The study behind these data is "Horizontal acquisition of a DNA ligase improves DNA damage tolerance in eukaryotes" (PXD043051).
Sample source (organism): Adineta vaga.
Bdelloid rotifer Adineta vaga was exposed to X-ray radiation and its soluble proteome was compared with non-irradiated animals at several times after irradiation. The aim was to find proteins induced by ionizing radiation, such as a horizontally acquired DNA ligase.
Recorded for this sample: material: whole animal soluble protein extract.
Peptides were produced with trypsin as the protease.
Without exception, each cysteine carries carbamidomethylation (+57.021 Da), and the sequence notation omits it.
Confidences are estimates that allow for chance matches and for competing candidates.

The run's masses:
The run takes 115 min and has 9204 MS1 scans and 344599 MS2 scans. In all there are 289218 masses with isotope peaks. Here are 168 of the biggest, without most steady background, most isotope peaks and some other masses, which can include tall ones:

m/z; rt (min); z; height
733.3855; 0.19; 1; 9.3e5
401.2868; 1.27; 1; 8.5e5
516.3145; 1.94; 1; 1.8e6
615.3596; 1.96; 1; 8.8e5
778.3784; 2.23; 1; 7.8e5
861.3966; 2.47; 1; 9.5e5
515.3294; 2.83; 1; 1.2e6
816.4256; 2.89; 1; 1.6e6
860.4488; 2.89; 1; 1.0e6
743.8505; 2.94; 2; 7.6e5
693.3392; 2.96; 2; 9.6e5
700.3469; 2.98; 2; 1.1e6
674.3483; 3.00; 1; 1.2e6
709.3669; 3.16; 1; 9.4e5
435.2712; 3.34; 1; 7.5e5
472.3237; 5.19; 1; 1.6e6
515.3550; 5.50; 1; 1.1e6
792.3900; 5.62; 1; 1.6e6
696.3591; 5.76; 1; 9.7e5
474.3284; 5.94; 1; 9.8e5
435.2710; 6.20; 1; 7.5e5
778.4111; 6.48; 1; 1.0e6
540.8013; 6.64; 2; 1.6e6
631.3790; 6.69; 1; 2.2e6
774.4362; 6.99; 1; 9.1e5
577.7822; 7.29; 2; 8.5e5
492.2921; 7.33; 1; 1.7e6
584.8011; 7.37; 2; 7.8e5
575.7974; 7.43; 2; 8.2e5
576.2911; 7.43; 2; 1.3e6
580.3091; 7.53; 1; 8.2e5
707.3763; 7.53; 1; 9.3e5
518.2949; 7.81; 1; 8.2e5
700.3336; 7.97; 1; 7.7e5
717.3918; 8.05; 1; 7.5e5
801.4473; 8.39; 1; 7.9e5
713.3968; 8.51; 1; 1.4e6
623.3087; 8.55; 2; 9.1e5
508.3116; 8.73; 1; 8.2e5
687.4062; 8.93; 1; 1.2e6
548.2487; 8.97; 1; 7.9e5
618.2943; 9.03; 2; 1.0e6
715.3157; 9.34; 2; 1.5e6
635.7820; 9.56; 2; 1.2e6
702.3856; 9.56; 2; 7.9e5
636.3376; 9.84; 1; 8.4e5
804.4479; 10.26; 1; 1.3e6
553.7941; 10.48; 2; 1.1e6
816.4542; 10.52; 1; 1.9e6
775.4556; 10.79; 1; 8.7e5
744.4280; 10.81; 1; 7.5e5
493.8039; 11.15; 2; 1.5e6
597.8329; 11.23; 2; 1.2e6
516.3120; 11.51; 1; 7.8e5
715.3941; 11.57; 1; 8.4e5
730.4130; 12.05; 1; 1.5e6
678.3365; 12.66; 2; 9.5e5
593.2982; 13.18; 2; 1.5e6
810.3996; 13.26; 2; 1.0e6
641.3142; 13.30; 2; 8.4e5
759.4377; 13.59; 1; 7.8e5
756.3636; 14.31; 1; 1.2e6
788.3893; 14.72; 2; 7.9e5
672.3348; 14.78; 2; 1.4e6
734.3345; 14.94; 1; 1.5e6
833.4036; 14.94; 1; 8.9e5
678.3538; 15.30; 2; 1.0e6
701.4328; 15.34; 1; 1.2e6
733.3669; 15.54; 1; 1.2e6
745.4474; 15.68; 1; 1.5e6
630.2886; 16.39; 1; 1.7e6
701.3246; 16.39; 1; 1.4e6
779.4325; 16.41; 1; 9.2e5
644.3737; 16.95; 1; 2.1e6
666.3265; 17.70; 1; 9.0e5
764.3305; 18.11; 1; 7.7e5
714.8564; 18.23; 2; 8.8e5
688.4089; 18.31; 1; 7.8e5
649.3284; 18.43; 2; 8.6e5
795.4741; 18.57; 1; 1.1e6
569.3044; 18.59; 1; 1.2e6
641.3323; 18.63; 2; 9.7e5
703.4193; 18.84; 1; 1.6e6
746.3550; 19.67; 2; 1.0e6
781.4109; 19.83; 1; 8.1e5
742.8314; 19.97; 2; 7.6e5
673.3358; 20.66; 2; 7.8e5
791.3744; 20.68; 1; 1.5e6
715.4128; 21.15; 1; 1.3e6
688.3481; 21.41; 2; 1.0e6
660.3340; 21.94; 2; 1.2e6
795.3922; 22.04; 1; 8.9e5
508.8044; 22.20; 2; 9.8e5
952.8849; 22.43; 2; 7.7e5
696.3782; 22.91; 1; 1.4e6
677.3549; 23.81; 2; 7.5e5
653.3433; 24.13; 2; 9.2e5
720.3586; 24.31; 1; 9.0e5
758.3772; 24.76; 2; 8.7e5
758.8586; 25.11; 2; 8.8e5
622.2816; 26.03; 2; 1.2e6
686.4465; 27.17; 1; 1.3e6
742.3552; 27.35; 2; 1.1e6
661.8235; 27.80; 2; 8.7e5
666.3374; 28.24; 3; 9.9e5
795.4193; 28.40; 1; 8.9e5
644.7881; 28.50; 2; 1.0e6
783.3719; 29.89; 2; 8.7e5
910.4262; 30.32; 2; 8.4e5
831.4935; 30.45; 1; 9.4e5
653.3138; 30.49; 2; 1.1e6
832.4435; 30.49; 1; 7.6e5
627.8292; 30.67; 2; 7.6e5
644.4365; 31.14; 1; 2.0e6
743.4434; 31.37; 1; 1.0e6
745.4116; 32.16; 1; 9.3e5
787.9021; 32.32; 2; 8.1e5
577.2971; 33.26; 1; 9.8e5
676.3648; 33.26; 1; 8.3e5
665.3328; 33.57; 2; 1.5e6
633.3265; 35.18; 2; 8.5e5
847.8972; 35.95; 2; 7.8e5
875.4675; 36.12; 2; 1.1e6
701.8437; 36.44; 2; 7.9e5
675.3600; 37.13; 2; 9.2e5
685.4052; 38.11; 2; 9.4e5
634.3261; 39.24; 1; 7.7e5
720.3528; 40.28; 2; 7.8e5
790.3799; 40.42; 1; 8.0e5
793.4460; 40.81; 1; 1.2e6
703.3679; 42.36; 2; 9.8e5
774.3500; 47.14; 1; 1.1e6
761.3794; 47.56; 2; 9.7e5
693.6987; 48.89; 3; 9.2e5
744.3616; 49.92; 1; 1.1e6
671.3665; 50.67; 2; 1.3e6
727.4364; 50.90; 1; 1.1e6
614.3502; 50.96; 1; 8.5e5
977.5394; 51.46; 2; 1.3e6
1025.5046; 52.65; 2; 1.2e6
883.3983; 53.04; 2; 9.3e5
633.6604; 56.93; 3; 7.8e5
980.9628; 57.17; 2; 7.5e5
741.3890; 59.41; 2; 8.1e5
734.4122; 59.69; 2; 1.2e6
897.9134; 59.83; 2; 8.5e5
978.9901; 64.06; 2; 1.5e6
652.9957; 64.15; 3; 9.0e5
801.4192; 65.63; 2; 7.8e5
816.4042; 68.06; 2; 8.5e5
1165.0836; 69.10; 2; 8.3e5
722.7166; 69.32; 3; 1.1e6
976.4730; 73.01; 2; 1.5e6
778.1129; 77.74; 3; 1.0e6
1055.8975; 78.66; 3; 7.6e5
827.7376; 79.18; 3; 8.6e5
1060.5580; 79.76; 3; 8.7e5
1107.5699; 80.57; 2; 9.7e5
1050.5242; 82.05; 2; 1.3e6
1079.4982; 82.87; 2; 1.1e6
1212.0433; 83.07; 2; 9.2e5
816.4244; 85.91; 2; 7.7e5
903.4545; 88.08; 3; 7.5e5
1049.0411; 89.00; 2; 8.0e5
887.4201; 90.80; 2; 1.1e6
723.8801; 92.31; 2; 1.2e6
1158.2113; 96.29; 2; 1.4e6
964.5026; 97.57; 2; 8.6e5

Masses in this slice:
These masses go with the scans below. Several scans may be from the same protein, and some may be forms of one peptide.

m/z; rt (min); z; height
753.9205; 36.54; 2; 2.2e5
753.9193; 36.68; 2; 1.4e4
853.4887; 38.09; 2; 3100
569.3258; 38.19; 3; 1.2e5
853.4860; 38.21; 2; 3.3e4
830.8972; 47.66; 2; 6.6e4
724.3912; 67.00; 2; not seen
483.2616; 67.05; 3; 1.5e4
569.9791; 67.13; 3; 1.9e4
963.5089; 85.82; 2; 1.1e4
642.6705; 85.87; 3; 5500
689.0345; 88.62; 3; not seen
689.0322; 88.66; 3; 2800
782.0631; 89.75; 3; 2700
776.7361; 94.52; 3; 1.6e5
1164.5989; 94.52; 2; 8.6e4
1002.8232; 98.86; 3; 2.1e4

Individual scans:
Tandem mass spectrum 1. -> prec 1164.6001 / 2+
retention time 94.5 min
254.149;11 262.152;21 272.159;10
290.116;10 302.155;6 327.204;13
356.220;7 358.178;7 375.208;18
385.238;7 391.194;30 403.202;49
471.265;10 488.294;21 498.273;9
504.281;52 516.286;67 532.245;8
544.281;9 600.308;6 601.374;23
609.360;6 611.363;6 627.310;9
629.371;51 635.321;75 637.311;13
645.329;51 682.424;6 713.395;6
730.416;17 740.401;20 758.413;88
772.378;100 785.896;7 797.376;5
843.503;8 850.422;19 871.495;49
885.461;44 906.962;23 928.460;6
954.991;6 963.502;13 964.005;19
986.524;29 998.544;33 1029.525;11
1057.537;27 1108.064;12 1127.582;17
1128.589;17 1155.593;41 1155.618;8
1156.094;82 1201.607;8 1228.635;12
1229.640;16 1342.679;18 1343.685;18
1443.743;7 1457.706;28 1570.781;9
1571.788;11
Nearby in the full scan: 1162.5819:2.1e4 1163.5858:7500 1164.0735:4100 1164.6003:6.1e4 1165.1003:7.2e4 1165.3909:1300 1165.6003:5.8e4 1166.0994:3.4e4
Peak identities: y2 262.152, y3 391.194, y4 504.281, y5 635.321, y6 772.378, y7 885.461, y8 998.544, y9 1127.582, y10 1228.635, y11 1342.679, y12 1457.706, y13 1570.781, y13++ 785.896, y14++ 850.422, y15++ 906.962, y16++ 963.502, y18++ 1057.537, y19++ 1108.064, b3 272.159, b4 403.202, b5 516.286, b6 629.371, b7 758.413, b8 871.495, b9 986.524, b11 1201.607, b13 1443.743, y16-NH3++ 954.991, b3-H2O 254.149, b5-H2O 498.273, b6-H2O 611.363, b7-H2O 740.401, a4 375.208, a5 488.294, a6 601.374, a7 730.416, a8 843.503, precursor-H2O++ 1155.593, precursor-NH3++ 1156.094, internal TGM 290.116, internal GML 302.155, internal LLE 356.220, y16++ isotope 964.005, y9 isotope 1128.589, y10 isotope 1229.640, y11 isotope 1343.685, y13 isotope 1571.788
Peptide: ITGMLLEIDNTELLHMLESR
Certainty: 99%
Protein: Polyadenylate-binding protein (IZO911_LOCUS37954, A0A813X2Z9, Adineta steineri)

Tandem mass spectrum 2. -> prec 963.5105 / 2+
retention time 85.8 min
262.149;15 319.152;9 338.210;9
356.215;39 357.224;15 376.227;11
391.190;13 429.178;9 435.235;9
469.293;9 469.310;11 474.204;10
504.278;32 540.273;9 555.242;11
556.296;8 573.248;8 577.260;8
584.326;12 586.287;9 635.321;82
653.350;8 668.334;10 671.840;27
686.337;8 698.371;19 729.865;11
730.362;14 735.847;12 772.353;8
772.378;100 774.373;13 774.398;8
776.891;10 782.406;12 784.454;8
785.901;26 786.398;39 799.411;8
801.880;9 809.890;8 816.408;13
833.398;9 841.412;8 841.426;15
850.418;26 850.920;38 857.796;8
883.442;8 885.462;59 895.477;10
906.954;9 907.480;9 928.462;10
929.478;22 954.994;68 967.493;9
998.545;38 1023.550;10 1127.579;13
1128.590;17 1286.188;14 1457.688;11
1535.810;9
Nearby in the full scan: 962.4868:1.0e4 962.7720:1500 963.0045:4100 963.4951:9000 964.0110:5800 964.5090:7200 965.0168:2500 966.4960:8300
Compared with scan 1, the neutral mass is about 402.18 Da lighter. The peaks in common include that scan's y6, y7, y8, y9, y12, y13++, y14++ and y15++. Moved by the same mass: scan 1's b8 to 469.310 (b4 here), b11 to 799.411 (b7 here).
Peak identities: y2 262.149, y3 391.190, y4 504.278, y5 635.321, y6 772.378, y7 885.462, y8 998.545, y9 1127.579, y11++ 671.840, y12 1457.688, y13++ 785.901, y14++ 850.418, y15++ 906.954, b3 356.215, b4 469.310, b5 584.326, b6 698.371, b7 799.411, b8 928.462, b13 1535.810, y13-H2O++ 776.891, y14-H2O++ 841.412, b3-H2O 338.210, b7-NH3 782.406, b9-H2O 1023.550, precursor-NH3++ 954.994, y13++ isotope 786.398, y14++ isotope 850.920, y9 isotope 1128.590
Peptide: LLEIDNTELLHMLESR
Certainty: 99%
Protein: Polyadenylate-binding protein (IZO911_LOCUS37954, A0A813X2Z9, Adineta steineri)

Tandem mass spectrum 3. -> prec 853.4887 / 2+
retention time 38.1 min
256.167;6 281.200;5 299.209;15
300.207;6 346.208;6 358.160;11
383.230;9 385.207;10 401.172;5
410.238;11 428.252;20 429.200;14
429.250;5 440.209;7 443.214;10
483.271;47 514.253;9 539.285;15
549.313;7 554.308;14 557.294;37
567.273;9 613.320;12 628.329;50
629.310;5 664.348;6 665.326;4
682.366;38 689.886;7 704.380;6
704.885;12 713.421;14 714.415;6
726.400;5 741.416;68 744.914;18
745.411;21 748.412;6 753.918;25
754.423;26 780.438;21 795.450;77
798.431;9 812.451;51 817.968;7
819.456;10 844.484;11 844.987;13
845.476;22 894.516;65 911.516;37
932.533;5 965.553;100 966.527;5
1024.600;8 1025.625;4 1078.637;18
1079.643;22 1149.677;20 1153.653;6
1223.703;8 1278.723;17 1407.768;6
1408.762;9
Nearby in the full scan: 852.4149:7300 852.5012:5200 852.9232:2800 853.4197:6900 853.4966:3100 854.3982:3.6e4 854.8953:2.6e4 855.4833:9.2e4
Peak identities: y3 346.208, y4 483.271, y5 554.308, y6 682.366, y7 795.450, y8 894.516, y9 965.553, y10 1078.637, y11 1149.677, y12 1278.723, y13 1407.768, y13++ 704.380, y14++ 753.918, y15++ 817.968, b3 299.209, b4 428.252, b5 557.294, b6 628.329, b7 741.416, b8 812.451, b9 911.516, b10 1024.600, b12 1223.703, b14++ 744.914, b15++ 780.438, y14-NH3++ 745.411, b3-H2O 281.200, b4-H2O 410.238, b5-H2O 539.285, a7 713.421, precursor-H2O++ 844.484, internal AIA 256.167, internal VEE 358.160, internal EAIA 385.207, internal VEEA 429.200, internal EEAI 443.214, y14++ isotope 754.423, precursor-H2O++ isotope 844.987, y10 isotope 1079.643, y13 isotope 1408.762
Peptide: AKVEEAIAVLQAHQAK
Certainty: 99%
Protein: Polyadenylate-binding protein (IZO911_LOCUS37954, A0A813X2Z9, Adineta steineri)

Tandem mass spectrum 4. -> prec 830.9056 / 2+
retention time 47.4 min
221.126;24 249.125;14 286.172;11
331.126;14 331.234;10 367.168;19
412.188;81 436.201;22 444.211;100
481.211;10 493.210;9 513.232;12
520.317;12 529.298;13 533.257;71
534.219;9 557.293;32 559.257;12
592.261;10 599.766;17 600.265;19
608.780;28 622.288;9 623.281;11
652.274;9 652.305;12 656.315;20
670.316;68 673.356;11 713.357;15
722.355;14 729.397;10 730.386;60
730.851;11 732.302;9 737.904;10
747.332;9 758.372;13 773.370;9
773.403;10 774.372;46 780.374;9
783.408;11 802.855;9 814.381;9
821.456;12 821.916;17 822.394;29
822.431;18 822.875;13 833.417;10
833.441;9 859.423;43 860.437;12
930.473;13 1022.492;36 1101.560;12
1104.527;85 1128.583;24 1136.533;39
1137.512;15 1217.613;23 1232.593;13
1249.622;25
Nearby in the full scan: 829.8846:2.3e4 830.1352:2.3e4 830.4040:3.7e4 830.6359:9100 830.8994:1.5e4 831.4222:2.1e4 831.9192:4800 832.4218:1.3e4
Peak identities: y4 436.201, y5 533.257, y6 670.316, y7 783.408, y8 930.473, y10 1104.527, y11 1217.613, y13++ 730.851, y14++ 774.372, b4 444.211, b5 557.293, b10 1128.583, y6-H2O 652.305, y13-NH3++ 722.355, b7-H2O 713.357, a5 529.298, precursor-H2O++ 821.916, precursor-NH3++ 822.394, internal SDQ 331.126
Peptide: ISDQISSFIHPSSDK
Certainty: 90%
Protein: Uncharacterized protein (EDS130_LOCUS5324, A0A813TMQ2, Adineta ricciae)

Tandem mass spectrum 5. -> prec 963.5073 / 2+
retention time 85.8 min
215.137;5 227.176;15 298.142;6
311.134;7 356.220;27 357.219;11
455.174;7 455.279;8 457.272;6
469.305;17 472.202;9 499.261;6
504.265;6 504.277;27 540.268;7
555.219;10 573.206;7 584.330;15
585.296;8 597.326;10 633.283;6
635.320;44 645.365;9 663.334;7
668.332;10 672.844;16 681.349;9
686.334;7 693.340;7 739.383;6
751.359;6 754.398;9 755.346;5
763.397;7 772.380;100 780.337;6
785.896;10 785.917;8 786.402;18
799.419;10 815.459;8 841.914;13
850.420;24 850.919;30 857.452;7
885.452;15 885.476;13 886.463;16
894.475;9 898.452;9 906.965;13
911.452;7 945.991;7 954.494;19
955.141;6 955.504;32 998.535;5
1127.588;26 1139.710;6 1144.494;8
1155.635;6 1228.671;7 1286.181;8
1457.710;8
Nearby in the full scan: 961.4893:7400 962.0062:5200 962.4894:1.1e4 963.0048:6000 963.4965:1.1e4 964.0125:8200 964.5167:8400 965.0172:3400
The same precursor as scan 2 and at about the same time. The peaks in common include that scan's y6, y7, y8, y9, y12, y13++, y14++ and y15++.
Peak identities: y4 504.277, y5 635.320, y6 772.380, y7 885.452, y8 998.535, y9 1127.588, y12 1457.710, y13++ 785.896, y14++ 850.420, y15++ 906.965, b2 227.176, b3 356.220, b4 469.305, b5 584.330, b7 799.419, y6-NH3 755.346, y11-NH3++ 663.334, y14-NH3++ 841.914, y15-NH3++ 898.452, b6-NH3 681.349, b8-NH3 911.452, precursor-H2O++ 954.494, internal EIDN 472.202, y13++ isotope 786.402, y14++ isotope 850.919, y7 isotope 886.463
Peptide: LLEIDNTELLHMLESR
Certainty: 99%
Protein: Polyadenylate-binding protein (IZO911_LOCUS37954, A0A813X2Z9, Adineta steineri)

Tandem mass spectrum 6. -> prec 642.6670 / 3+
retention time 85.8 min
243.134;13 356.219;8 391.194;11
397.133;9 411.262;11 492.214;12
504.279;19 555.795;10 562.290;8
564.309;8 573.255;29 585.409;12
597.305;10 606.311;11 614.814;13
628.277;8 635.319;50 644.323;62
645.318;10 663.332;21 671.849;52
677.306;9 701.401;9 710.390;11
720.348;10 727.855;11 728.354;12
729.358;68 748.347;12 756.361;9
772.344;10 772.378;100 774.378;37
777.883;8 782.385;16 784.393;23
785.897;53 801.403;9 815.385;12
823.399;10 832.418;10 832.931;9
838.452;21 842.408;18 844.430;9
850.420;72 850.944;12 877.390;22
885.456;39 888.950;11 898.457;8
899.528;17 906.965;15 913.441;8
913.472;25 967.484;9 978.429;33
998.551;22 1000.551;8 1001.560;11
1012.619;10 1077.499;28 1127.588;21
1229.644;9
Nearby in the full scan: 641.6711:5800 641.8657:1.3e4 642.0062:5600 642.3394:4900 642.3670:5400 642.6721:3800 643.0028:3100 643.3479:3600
The same neutral mass as scan 5, at another charge and at about the same time. Recurring here: scan 5's y5, y6, y7, y8, y9, y13++, y14++ and y15++.
Peak identities: y3 391.194, y4 504.279, y5 635.319, y6 772.378, y7 885.456, y8 998.551, y9 1127.588, y10++ 614.814, y11++ 671.849, y12++ 729.358, y13++ 785.897, y14++ 850.420, y15++ 906.965, b3 356.219, b14++ 832.931, y10-NH3++ 606.311, y11-NH3++ 663.332, y12-H2O++ 720.348, y15-NH3++ 898.457, b7-NH3 782.385, internal LE 243.134
Peptide: LLEIDNTELLHMLESR
Certainty: 99%
Protein: Polyadenylate-binding protein (IZO911_LOCUS37954, A0A813X2Z9, Adineta steineri)

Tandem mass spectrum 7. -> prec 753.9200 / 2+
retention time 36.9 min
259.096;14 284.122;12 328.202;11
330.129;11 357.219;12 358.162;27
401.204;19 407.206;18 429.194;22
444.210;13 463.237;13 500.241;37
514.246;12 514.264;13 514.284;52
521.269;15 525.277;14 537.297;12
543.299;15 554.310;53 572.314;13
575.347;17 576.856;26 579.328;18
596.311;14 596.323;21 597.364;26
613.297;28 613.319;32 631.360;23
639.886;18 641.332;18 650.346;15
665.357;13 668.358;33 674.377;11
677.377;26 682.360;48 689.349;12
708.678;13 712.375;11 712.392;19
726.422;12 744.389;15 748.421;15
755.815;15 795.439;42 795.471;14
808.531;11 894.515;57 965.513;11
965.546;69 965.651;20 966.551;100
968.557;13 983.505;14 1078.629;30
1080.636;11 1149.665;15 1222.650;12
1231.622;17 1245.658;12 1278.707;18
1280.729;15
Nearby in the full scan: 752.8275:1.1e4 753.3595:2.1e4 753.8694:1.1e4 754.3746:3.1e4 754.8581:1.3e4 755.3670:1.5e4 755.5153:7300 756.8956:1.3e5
Relative to scan 3, this peptide measures about 199.14 Da lighter. Recurring here: that scan's y5, y6, y7, y8, y9, y10, y11 and y12. Shifted by that mass: scan 3's b5 to 358.162 (b3 here), b6 to 429.194 (b4 here), b8 to 613.319 (b6 here), b9 to 712.392 (b7 here).
Peak identities: y5 554.310, y6 682.360, y7 795.439, y8 894.515, y9 965.546, y10 1078.629, y11 1149.665, y11++ 575.347, y12 1278.707, b3 358.162, b4 429.194, b6 613.319, b7 712.392, y12-NH3++ 631.360, b11-H2O++ 572.314, a4 401.204, internal EEA 330.129
Peptide: VEEAIAVLQAHQAK
Certainty: 99%
Protein: Polyadenylate-binding protein (IZO911_LOCUS37954, A0A813X2Z9, Adineta steineri)

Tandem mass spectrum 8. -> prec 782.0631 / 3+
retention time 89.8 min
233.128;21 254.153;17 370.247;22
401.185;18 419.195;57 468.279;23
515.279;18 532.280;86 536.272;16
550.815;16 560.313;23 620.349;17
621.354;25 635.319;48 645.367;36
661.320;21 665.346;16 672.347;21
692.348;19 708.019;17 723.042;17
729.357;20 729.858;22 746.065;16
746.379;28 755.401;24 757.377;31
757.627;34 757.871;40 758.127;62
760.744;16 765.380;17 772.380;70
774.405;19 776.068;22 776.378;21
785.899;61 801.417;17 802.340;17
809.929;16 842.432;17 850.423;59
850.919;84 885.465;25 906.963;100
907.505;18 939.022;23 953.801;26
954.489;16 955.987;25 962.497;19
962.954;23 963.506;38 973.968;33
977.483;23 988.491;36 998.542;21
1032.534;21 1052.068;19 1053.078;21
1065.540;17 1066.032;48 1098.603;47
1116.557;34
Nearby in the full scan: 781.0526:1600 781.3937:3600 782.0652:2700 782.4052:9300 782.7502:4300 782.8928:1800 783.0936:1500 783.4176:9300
Relative to scan 1, the neutral mass is about 15.98 Da heavier. Recurring here: scan 1's y5, y6, y7, y8, y13++, y14++, y15++ and y16++. Moved by the same mass, divided by the ion's charge: that scan's b4 to 419.195, b5 to 532.280, b6 to 645.367, b7 to 774.405, y18++ to 1065.540.
Peak identities: y5 635.319, y6 772.380, y7 885.465, y8 998.542, y12++ 729.357, y13++ 785.899, y14++ 850.423, y15++ 906.963, y16++ 963.506, y18++ 1065.540, b4 419.195, b5 532.280, b6 645.367, b7 774.405, b10 1116.557, y16-H2O++ 954.489, b3-H2O 254.153, b4-H2O 401.185, b5-CH4SO 468.279, precursor-H2O+++ 776.068, y12++ isotope 729.858, y14++ isotope 850.919
Peptide: ITGM[+15.9949]LLEIDNTELLHMLESR
Certainty: 90%
Protein: Polyadenylate-binding protein (IZO911_LOCUS37954, A0A813X2Z9, Adineta steineri)

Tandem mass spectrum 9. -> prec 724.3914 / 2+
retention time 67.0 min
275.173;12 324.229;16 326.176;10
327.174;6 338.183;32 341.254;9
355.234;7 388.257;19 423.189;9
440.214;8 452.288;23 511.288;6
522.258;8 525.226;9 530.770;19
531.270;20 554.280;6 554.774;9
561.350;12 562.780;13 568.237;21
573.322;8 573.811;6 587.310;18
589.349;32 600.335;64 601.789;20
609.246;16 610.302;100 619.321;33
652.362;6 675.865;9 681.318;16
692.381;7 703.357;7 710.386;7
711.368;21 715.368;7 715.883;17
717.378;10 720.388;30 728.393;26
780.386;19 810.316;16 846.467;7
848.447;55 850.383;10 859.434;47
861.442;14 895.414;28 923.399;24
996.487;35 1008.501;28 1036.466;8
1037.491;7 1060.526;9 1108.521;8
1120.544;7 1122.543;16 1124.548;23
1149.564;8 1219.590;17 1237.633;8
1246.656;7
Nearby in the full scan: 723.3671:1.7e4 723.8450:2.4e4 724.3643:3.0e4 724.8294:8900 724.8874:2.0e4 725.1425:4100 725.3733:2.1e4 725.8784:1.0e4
Peak identities: y3 275.173, y4 388.257, y6 600.335, y7 728.393, y8 859.434, y9 996.487, y10 1124.548, y10++ 562.780, y11 1237.633, y11++ 619.321, y12++ 675.865, b3 324.229, b4 452.288, b5 589.349, b6 720.388, b7 848.447, b9 1060.526, b9++ 530.770, b10++ 587.310, y7-H2O 710.386, y7-NH3 711.368, b6-NH3 703.357, b9-NH3++ 522.258, a5 561.350, precursor-NH3++ 715.883, internal LIQ 355.234, internal QHMQ 525.226, b9++ isotope 531.270
Peptide: PLIQHMQPDLAGK
Certainty: 99%
Protein: Polyadenylate-binding protein (IZO911_LOCUS37954, A0A813X2Z9, Adineta steineri)

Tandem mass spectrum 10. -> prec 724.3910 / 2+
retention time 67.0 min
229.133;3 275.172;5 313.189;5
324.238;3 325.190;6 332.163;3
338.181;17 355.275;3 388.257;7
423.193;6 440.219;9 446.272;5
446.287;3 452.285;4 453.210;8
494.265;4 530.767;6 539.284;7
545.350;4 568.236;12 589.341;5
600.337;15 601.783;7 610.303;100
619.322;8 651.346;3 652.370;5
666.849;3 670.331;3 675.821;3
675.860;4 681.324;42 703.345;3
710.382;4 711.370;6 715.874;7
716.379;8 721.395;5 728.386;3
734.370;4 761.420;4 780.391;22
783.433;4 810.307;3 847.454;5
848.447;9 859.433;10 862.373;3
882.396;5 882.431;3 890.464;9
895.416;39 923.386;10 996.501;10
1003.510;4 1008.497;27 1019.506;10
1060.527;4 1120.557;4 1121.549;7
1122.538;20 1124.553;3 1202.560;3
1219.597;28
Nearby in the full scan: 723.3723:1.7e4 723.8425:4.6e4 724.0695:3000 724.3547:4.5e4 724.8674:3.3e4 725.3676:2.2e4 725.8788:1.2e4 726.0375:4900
Same precursor as scan 9 and at about the same time. Shared peaks include that scan's y4, y6, y7, y8, y9, y10, y11++ and y12++.
Peak identities: y3 275.172, y4 388.257, y6 600.337, y7 728.386, y8 859.433, y9 996.501, y10 1124.553, y11++ 619.322, y12++ 675.860, b4 452.285, b5 589.341, b7 848.447, b9 1060.527, b9++ 530.767, b12++ 651.346, y7-H2O 710.382, y7-NH3 711.370, y12-H2O++ 666.849, precursor-NH3++ 715.874, precursor-NH3++ isotope 716.379
Peptide: PLIQHMQPDLAGK
Certainty: 99%
Protein: Polyadenylate-binding protein (IZO911_LOCUS37954, A0A813X2Z9, Adineta steineri)

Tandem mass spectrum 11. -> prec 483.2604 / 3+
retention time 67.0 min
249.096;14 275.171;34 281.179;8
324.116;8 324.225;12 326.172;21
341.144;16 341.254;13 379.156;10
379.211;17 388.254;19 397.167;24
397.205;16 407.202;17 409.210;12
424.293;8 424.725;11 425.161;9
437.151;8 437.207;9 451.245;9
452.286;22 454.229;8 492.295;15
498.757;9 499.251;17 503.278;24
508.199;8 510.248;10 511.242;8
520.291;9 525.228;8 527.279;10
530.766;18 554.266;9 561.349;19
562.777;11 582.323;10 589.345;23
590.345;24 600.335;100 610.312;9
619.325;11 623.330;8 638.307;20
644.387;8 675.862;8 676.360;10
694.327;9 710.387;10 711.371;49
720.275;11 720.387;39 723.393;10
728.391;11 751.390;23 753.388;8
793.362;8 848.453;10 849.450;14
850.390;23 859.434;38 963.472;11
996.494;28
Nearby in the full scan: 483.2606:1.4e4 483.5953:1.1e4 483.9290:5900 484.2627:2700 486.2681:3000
The same neutral mass as scan 10, in a different charge state and at about the same time. The peaks in common include that scan's y3, y4, y6, y7, y8, y9, y11++ and y12++.
Peak identities: y3 275.171, y4 388.254, y5 503.278, y6 600.335, y7 728.391, y8 859.434, y9 996.494, y9++ 498.757, y10++ 562.777, y11++ 619.325, y12++ 675.862, b3 324.225, b4 452.286, b5 589.345, b6 720.387, b7 848.453, b7++ 424.725, b9++ 530.766, y6-H2O 582.323, y7-H2O 710.387, y7-NH3 711.371, y10-NH3++ 554.266, y11-H2O++ 610.312, a4 424.293, a5 561.349, internal PDL 326.172, internal QPD 341.144, internal IQH 379.211, internal QHM 397.167, internal PDLA 397.205, internal QPDL 454.229, internal LIQH 492.295, internal IQHM 510.248, y12++ isotope 676.360
Peptide: PLIQHMQPDLAGK
Certainty: 99%
Protein: Polyadenylate-binding protein (IZO911_LOCUS37954, A0A813X2Z9, Adineta steineri)

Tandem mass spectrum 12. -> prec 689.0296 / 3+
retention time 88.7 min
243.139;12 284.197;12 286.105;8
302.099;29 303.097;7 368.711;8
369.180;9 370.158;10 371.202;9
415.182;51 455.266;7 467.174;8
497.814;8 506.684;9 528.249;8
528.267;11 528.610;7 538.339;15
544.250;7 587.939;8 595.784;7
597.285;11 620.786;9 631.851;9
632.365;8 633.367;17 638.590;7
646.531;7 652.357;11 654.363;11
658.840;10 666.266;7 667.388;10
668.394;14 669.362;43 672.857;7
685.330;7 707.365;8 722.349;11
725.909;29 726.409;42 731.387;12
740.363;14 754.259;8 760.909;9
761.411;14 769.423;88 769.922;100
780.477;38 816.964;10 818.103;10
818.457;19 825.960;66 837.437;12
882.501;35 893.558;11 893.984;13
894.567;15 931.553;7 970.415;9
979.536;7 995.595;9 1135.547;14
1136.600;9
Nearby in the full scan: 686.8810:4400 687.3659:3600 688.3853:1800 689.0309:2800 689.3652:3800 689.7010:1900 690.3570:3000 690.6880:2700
Peak identities: y4 538.339, y5 667.388, y6 780.477, y7 893.558, y8++ 497.814, y11++ 669.362, y12++ 725.909, y13++ 769.423, y14++ 825.960, y15++ 882.501, b3 302.099, b4 415.182, b5 528.267, y13-NH3++ 760.909, y14-H2O++ 816.964, b6-H2O 597.285, y12++ isotope 726.409, y13-NH3++ isotope 761.411, y13++ isotope 769.922
Peptide: DGELLSINNDTIIEHILR
Certainty: 90%
Protein: Uncharacterized protein (EDS130_LOCUS5324, A0A813TMQ2, Adineta ricciae)

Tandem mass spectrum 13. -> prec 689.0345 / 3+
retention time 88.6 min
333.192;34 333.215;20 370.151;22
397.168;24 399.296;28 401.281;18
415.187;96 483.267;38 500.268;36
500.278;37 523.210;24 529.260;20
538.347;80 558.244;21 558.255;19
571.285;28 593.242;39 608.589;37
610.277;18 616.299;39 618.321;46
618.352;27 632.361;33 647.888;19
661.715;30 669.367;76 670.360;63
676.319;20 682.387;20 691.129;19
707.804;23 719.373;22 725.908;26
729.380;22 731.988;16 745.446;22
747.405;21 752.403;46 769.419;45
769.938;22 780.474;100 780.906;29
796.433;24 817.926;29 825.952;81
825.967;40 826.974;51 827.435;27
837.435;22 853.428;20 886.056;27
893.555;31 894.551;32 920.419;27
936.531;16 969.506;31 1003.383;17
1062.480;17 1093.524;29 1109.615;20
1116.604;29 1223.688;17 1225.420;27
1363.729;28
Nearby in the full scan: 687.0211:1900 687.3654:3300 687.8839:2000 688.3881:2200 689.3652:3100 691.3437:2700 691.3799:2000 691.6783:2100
The same precursor as scan 12 and at about the same time. Shared peaks include that scan's b4, y4, y6, y7, y11++, y12++, y13++ and y14++.
Peak identities: y3 401.281, y4 538.347, y6 780.474, y7 893.555, y9 1109.615, y10 1223.688, y11++ 669.367, y12++ 725.908, y13++ 769.419, y14++ 825.967, b4 415.187, b4-H2O 397.168, y7 isotope 894.551
Peptide: DGELLSINNDTIIEHILR
Certainty: 99%
Protein: Uncharacterized protein (EDS130_LOCUS5324, A0A813TMQ2, Adineta ricciae)

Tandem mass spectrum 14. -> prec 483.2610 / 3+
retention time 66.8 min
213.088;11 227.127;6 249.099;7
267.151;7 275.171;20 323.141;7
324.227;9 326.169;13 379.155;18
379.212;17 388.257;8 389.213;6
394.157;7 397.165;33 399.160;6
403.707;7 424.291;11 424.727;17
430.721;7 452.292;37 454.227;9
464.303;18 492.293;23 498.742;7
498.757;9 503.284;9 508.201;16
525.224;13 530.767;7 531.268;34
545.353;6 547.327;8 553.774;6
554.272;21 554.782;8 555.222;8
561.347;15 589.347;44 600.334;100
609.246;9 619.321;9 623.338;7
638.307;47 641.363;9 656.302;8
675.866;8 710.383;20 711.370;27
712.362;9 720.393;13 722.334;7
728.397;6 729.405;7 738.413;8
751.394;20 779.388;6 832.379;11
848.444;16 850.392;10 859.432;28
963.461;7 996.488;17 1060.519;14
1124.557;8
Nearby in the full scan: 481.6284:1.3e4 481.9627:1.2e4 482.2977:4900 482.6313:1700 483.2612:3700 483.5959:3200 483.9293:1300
Same precursor as scan 11 and at about the same time. Recurring here: scan 11's y5, y6, y7, y8, y9, y9++, y11++ and y12++.
Peak identities: y3 275.171, y4 388.257, y5 503.284, y6 600.334, y7 728.397, y8 859.432, y9 996.488, y9++ 498.757, y10 1124.557, y11++ 619.321, y12++ 675.866, b3 324.227, b4 452.292, b5 589.347, b6 720.393, b7 848.444, b7++ 424.727, b9 1060.519, b9++ 530.767, y7-H2O 710.383, y7-NH3 711.370, y10-H2O++ 553.774, y10-NH3++ 554.272, a4 424.291, internal PD 213.088, internal PDL 326.169, internal IQH 379.212, internal QHM 397.165, internal QPDL 454.227, internal LIQH 492.293, internal QHMQ 525.224
Peptide: PLIQHMQPDLAGK
Certainty: 99%
Protein: Polyadenylate-binding protein (IZO911_LOCUS37954, A0A813X2Z9, Adineta steineri)

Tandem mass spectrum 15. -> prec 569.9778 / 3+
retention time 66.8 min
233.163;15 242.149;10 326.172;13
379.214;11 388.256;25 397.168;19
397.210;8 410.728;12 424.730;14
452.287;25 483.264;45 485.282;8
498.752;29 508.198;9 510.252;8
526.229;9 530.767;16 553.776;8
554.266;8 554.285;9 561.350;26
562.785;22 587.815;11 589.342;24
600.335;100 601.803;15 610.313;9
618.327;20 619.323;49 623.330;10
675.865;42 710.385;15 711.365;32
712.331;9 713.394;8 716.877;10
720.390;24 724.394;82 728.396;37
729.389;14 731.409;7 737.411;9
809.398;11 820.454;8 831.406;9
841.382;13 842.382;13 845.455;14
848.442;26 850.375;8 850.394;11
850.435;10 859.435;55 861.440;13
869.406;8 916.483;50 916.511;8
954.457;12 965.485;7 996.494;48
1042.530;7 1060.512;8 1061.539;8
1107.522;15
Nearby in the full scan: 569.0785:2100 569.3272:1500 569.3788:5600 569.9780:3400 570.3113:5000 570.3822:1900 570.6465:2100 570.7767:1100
Compared with scan 9, the neutral mass is about 260.14 Da heavier. The peaks in common include scan 9's y4, y6, y7, y8, y9, y10++, y11++ and y12++.
Peak identities: y4 388.256, y6 600.335, y7 728.396, y8 859.435, y9 996.494, y9++ 498.752, y10++ 562.785, y11++ 619.323, y12++ 675.865, y13++ 724.394, y13+++ 483.264, y7-H2O 710.385, y7-NH3 711.365, y10-NH3 1107.522, y10-H2O++ 553.776, y10-NH3++ 554.266, y11-H2O++ 610.313, a2 233.163, internal IQ 242.149, internal PDL 326.172, internal QHM 397.168, internal PDLA 397.210, internal PLIQ 452.287, internal IQHM 510.252, internal PLIQHM 720.390
Peptide: LFPLIQHMQPDLAGK
Certainty: 99%
Protein: Polyadenylate-binding protein (IZO911_LOCUS37954, A0A813X2Z9, Adineta steineri)

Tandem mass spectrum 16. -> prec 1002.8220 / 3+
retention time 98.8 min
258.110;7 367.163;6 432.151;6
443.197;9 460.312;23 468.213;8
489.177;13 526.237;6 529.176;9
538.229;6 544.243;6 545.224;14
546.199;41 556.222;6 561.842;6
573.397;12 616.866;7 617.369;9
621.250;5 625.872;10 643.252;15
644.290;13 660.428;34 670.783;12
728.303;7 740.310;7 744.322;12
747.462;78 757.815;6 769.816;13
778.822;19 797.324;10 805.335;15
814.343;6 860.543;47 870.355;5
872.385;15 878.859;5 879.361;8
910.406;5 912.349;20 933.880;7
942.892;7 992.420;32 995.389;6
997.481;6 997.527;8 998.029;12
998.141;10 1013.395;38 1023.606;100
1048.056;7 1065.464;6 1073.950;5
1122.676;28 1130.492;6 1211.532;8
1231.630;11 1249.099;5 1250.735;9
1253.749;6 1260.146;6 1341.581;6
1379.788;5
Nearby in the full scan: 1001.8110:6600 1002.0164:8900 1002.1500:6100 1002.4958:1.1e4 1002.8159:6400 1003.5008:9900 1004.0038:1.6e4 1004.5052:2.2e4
Peak identities: no assignments
Peptide: no peptide assigned

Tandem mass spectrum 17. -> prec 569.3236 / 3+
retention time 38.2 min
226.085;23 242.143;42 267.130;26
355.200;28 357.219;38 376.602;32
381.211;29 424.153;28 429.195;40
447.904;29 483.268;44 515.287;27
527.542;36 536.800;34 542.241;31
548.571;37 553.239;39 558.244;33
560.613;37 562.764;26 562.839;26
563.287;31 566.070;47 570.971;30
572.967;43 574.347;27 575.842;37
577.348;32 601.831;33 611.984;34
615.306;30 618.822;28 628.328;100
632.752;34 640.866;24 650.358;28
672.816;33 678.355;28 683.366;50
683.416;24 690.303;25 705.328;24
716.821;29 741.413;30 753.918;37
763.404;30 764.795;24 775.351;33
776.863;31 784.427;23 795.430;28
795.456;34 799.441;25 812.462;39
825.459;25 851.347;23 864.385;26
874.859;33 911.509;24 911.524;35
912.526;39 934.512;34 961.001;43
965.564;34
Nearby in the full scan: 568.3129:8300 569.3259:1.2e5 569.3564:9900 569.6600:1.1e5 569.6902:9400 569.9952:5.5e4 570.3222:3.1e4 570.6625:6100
The same neutral mass as scan 3, in a different charge state and at about the same time. Recurring here: scan 3's b6, b7, b8, b9, y4, y7, y9 and y14++.
Peak identities: y4 483.268, y7 795.456, y9 965.564, y14++ 753.918, b6 628.328, b7 741.413, b8 812.462, b9 911.524, b8-NH3 795.430, b9 isotope 912.526
Peptide: AKVEEAIAVLQAHQAK
Certainty: 90%
Protein: Polyadenylate-binding protein (IZO911_LOCUS37954, A0A813X2Z9, Adineta steineri)

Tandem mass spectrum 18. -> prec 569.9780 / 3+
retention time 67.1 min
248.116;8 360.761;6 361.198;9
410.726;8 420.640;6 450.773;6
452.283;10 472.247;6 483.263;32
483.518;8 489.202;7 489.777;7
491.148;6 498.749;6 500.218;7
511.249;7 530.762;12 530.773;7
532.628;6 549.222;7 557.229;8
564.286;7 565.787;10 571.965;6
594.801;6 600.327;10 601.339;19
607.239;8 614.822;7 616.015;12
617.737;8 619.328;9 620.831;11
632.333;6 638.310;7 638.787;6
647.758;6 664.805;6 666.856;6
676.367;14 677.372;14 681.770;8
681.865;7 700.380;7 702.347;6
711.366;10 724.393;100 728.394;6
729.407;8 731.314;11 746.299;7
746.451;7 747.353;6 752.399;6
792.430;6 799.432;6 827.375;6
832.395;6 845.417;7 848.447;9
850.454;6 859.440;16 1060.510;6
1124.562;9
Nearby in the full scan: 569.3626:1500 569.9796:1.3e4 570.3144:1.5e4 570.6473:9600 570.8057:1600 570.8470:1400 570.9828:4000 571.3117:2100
The same precursor as scan 15 and at about the same time. Shared peaks include that scan's y6, y7, y8, y9++, y11++, y13++ and y13+++.
Peak identities: y6 600.327, y7 728.394, y8 859.440, y9++ 498.749, y10 1124.562, y11++ 619.328, y13++ 724.393, y13+++ 483.263, y7-NH3 711.366, y12-H2O++ 666.856
Peptide: LFPLIQHMQPDLAGK
Certainty: 99%
Protein: Polyadenylate-binding protein (IZO911_LOCUS37954, A0A813X2Z9, Adineta steineri)

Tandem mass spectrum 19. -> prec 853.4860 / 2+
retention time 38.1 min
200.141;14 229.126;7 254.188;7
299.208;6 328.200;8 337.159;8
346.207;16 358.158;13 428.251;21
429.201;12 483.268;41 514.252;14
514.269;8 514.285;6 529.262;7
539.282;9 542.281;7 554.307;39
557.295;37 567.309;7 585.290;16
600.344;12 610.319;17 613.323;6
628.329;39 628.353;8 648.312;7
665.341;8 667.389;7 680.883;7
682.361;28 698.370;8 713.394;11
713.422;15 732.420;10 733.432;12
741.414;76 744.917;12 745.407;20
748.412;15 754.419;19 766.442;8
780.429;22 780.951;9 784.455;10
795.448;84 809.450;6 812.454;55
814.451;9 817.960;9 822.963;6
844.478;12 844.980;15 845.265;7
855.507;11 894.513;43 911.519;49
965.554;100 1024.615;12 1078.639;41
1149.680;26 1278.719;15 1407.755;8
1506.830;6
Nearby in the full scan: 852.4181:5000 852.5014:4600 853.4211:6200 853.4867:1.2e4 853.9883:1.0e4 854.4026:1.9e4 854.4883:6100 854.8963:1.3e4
Same precursor as scan 3 and at about the same time. Shared peaks include that scan's y7, y8, y9, y10, y11, y12, y13 and y15++.
Peak identities: y3 346.207, y4 483.268, y5 554.307, y6 682.361, y7 795.448, y8 894.513, y9 965.554, y10 1078.639, y11 1149.680, y12 1278.719, y13 1407.755, y14 1506.830, y15++ 817.960, b2 200.141, b3 299.208, b4 428.251, b5 557.295, b6 628.329, b7 741.414, b8 812.454, b9 911.519, b10 1024.615, b13++ 680.883, b14++ 744.917, b15++ 780.429, y3-H2O 328.200, y6-NH3 665.341, y14-NH3++ 745.407, y15-NH3++ 809.450, b5-H2O 539.282, b6-H2O 610.319, a7 713.422, a8 784.455, precursor-H2O++ 844.478, precursor-NH3++ 844.980, internal QAH 337.159, internal VEEA 429.201
Peptide: AKVEEAIAVLQAHQAK
Certainty: 99%
Protein: Polyadenylate-binding protein (IZO911_LOCUS37954, A0A813X2Z9, Adineta steineri)

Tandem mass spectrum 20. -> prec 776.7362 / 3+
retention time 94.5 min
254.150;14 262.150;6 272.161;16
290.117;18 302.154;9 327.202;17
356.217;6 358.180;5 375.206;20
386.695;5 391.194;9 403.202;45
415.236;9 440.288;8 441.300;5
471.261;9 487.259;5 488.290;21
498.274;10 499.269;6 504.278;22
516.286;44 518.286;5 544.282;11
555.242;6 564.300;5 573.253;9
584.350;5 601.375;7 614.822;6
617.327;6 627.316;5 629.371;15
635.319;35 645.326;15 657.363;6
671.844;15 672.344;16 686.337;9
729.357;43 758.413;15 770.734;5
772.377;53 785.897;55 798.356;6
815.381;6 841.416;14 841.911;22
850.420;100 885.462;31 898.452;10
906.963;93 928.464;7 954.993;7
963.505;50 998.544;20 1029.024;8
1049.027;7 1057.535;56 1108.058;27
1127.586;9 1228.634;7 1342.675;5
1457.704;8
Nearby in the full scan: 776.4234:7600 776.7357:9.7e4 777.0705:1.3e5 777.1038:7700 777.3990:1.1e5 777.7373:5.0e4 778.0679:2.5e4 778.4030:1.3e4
The same neutral mass as scan 1, at another charge and at about the same time. Shared peaks include scan 1's y11, y12, y13++, y14++, y15++, y16++, y18++ and y19++.
Peak identities: y2 262.150, y3 391.194, y4 504.278, y5 635.319, y6 772.377, y6++ 386.695, y7 885.462, y8 998.544, y9 1127.586, y9++ 564.300, y10 1228.634, y10++ 614.822, y11 1342.675, y11++ 671.844, y12 1457.704, y12++ 729.357, y13++ 785.897, y14++ 850.420, y15++ 906.963, y16++ 963.505, y17++ 1029.024, y18++ 1057.535, y19++ 1108.058, b3 272.161, b4 403.202, b5 516.286, b6 629.371, b7 758.413, y14-H2O++ 841.416, y14-NH3++ 841.911, y15-NH3++ 898.452, y16-NH3++ 954.993, y18-NH3++ 1049.027, b3-H2O 254.150, b5-H2O 498.274, a4 375.206, a5 488.290, a6 601.375, precursor-H2O+++ 770.734, internal TGM 290.117, internal GML 302.154, internal LLE 356.217, internal GMLL 415.236, internal MLLE 487.259, y11++ isotope 672.344
Peptide: ITGMLLEIDNTELLHMLESR
Certainty: 99%
Protein: Polyadenylate-binding protein (IZO911_LOCUS37954, A0A813X2Z9, Adineta steineri)

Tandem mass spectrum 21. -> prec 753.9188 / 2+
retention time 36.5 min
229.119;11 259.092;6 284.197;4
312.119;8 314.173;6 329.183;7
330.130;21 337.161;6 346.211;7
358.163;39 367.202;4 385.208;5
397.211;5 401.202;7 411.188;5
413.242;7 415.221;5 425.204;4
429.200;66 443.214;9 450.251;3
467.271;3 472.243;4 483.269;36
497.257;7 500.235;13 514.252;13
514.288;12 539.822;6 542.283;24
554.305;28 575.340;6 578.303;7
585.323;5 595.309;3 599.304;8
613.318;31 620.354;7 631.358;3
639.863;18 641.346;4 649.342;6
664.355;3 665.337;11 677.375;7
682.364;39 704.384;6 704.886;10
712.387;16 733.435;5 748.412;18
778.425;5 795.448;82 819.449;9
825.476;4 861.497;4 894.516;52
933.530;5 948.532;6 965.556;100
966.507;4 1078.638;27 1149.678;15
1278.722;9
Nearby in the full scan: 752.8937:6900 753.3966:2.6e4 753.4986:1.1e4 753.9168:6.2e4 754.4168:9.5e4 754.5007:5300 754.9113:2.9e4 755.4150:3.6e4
The same precursor as scan 7 and at about the same time. Recurring here: scan 7's y6, y7, y8, y9, y10, y11, y11++ and y12.
Peak identities: y3 346.211, y4 483.269, y5 554.305, y6 682.364, y7 795.448, y8 894.516, y9 965.556, y10 1078.638, y10++ 539.822, y11 1149.678, y11++ 575.340, y12 1278.722, y12++ 639.863, y13++ 704.384, b2 229.119, b3 358.163, b4 429.200, b5 542.283, b6 613.318, b7 712.387, b8 825.476, y3-NH3 329.183, y6-NH3 665.337, y7-NH3 778.425, y9-NH3 948.532, b4-H2O 411.188, b6-H2O 595.309, a4 401.202, a5 514.288, a6 585.323, internal EE 259.092, internal IAV 284.197, internal EEA-H2O 312.119, internal EAI 314.173, internal EEA 330.130, internal QAH 337.161, internal EAIA 385.208, internal EEAI 443.214, y13++ isotope 704.886
Peptide: VEEAIAVLQAHQAK
Certainty: 99%
Protein: Polyadenylate-binding protein (IZO911_LOCUS37954, A0A813X2Z9, Adineta steineri)

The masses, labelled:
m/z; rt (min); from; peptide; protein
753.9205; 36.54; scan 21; VEEAIAVLQAHQAK; Polyadenylate-binding protein (A0A813X2Z9)
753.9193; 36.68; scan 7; VEEAIAVLQAHQAK; Polyadenylate-binding protein (A0A813X2Z9)
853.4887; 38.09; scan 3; AKVEEAIAVLQAHQAK; Polyadenylate-binding protein (A0A813X2Z9)
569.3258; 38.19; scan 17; AKVEEAIAVLQAHQAK; Polyadenylate-binding protein (A0A813X2Z9)
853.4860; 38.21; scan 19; AKVEEAIAVLQAHQAK; Polyadenylate-binding protein (A0A813X2Z9)
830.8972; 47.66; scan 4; ISDQISSFIHPSSDK; Uncharacterized protein (A0A813TMQ2)
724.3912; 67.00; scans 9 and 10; PLIQHMQPDLAGK; Polyadenylate-binding protein (A0A813X2Z9)
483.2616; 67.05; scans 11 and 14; PLIQHMQPDLAGK; Polyadenylate-binding protein (A0A813X2Z9)
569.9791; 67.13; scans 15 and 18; LFPLIQHMQPDLAGK; Polyadenylate-binding protein (A0A813X2Z9)
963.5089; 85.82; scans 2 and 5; LLEIDNTELLHMLESR; Polyadenylate-binding protein (A0A813X2Z9)
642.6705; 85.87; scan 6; LLEIDNTELLHMLESR; Polyadenylate-binding protein (A0A813X2Z9)
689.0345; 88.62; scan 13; DGELLSINNDTIIEHILR; Uncharacterized protein (A0A813TMQ2)
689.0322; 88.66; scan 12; DGELLSINNDTIIEHILR; Uncharacterized protein (A0A813TMQ2)
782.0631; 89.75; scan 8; ITGM[+15.9949]LLEIDNTELLHMLESR; Polyadenylate-binding protein (A0A813X2Z9)
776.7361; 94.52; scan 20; ITGMLLEIDNTELLHMLESR; Polyadenylate-binding protein (A0A813X2Z9)
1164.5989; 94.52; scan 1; ITGMLLEIDNTELLHMLESR; Polyadenylate-binding protein (A0A813X2Z9)
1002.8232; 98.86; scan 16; unknown; -

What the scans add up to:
- Scans 1, 2, 3, 5, 6, 7, 8, 9, 10, 11, 14, 15, 17, 18, 19, 20 and 21: 6 peptides of Polyadenylate-binding protein (IZO911_LOCUS37954, A0A813X2Z9, Adineta steineri). These scans cover residues 567-601 and 606-621 of its 636 residues.
- Scans 4, 12 and 13: 2 peptides of Uncharacterized protein (EDS130_LOCUS5324, A0A813TMQ2, Adineta ricciae). These scans cover residues 55-72 and 102-116 of its 300 residues.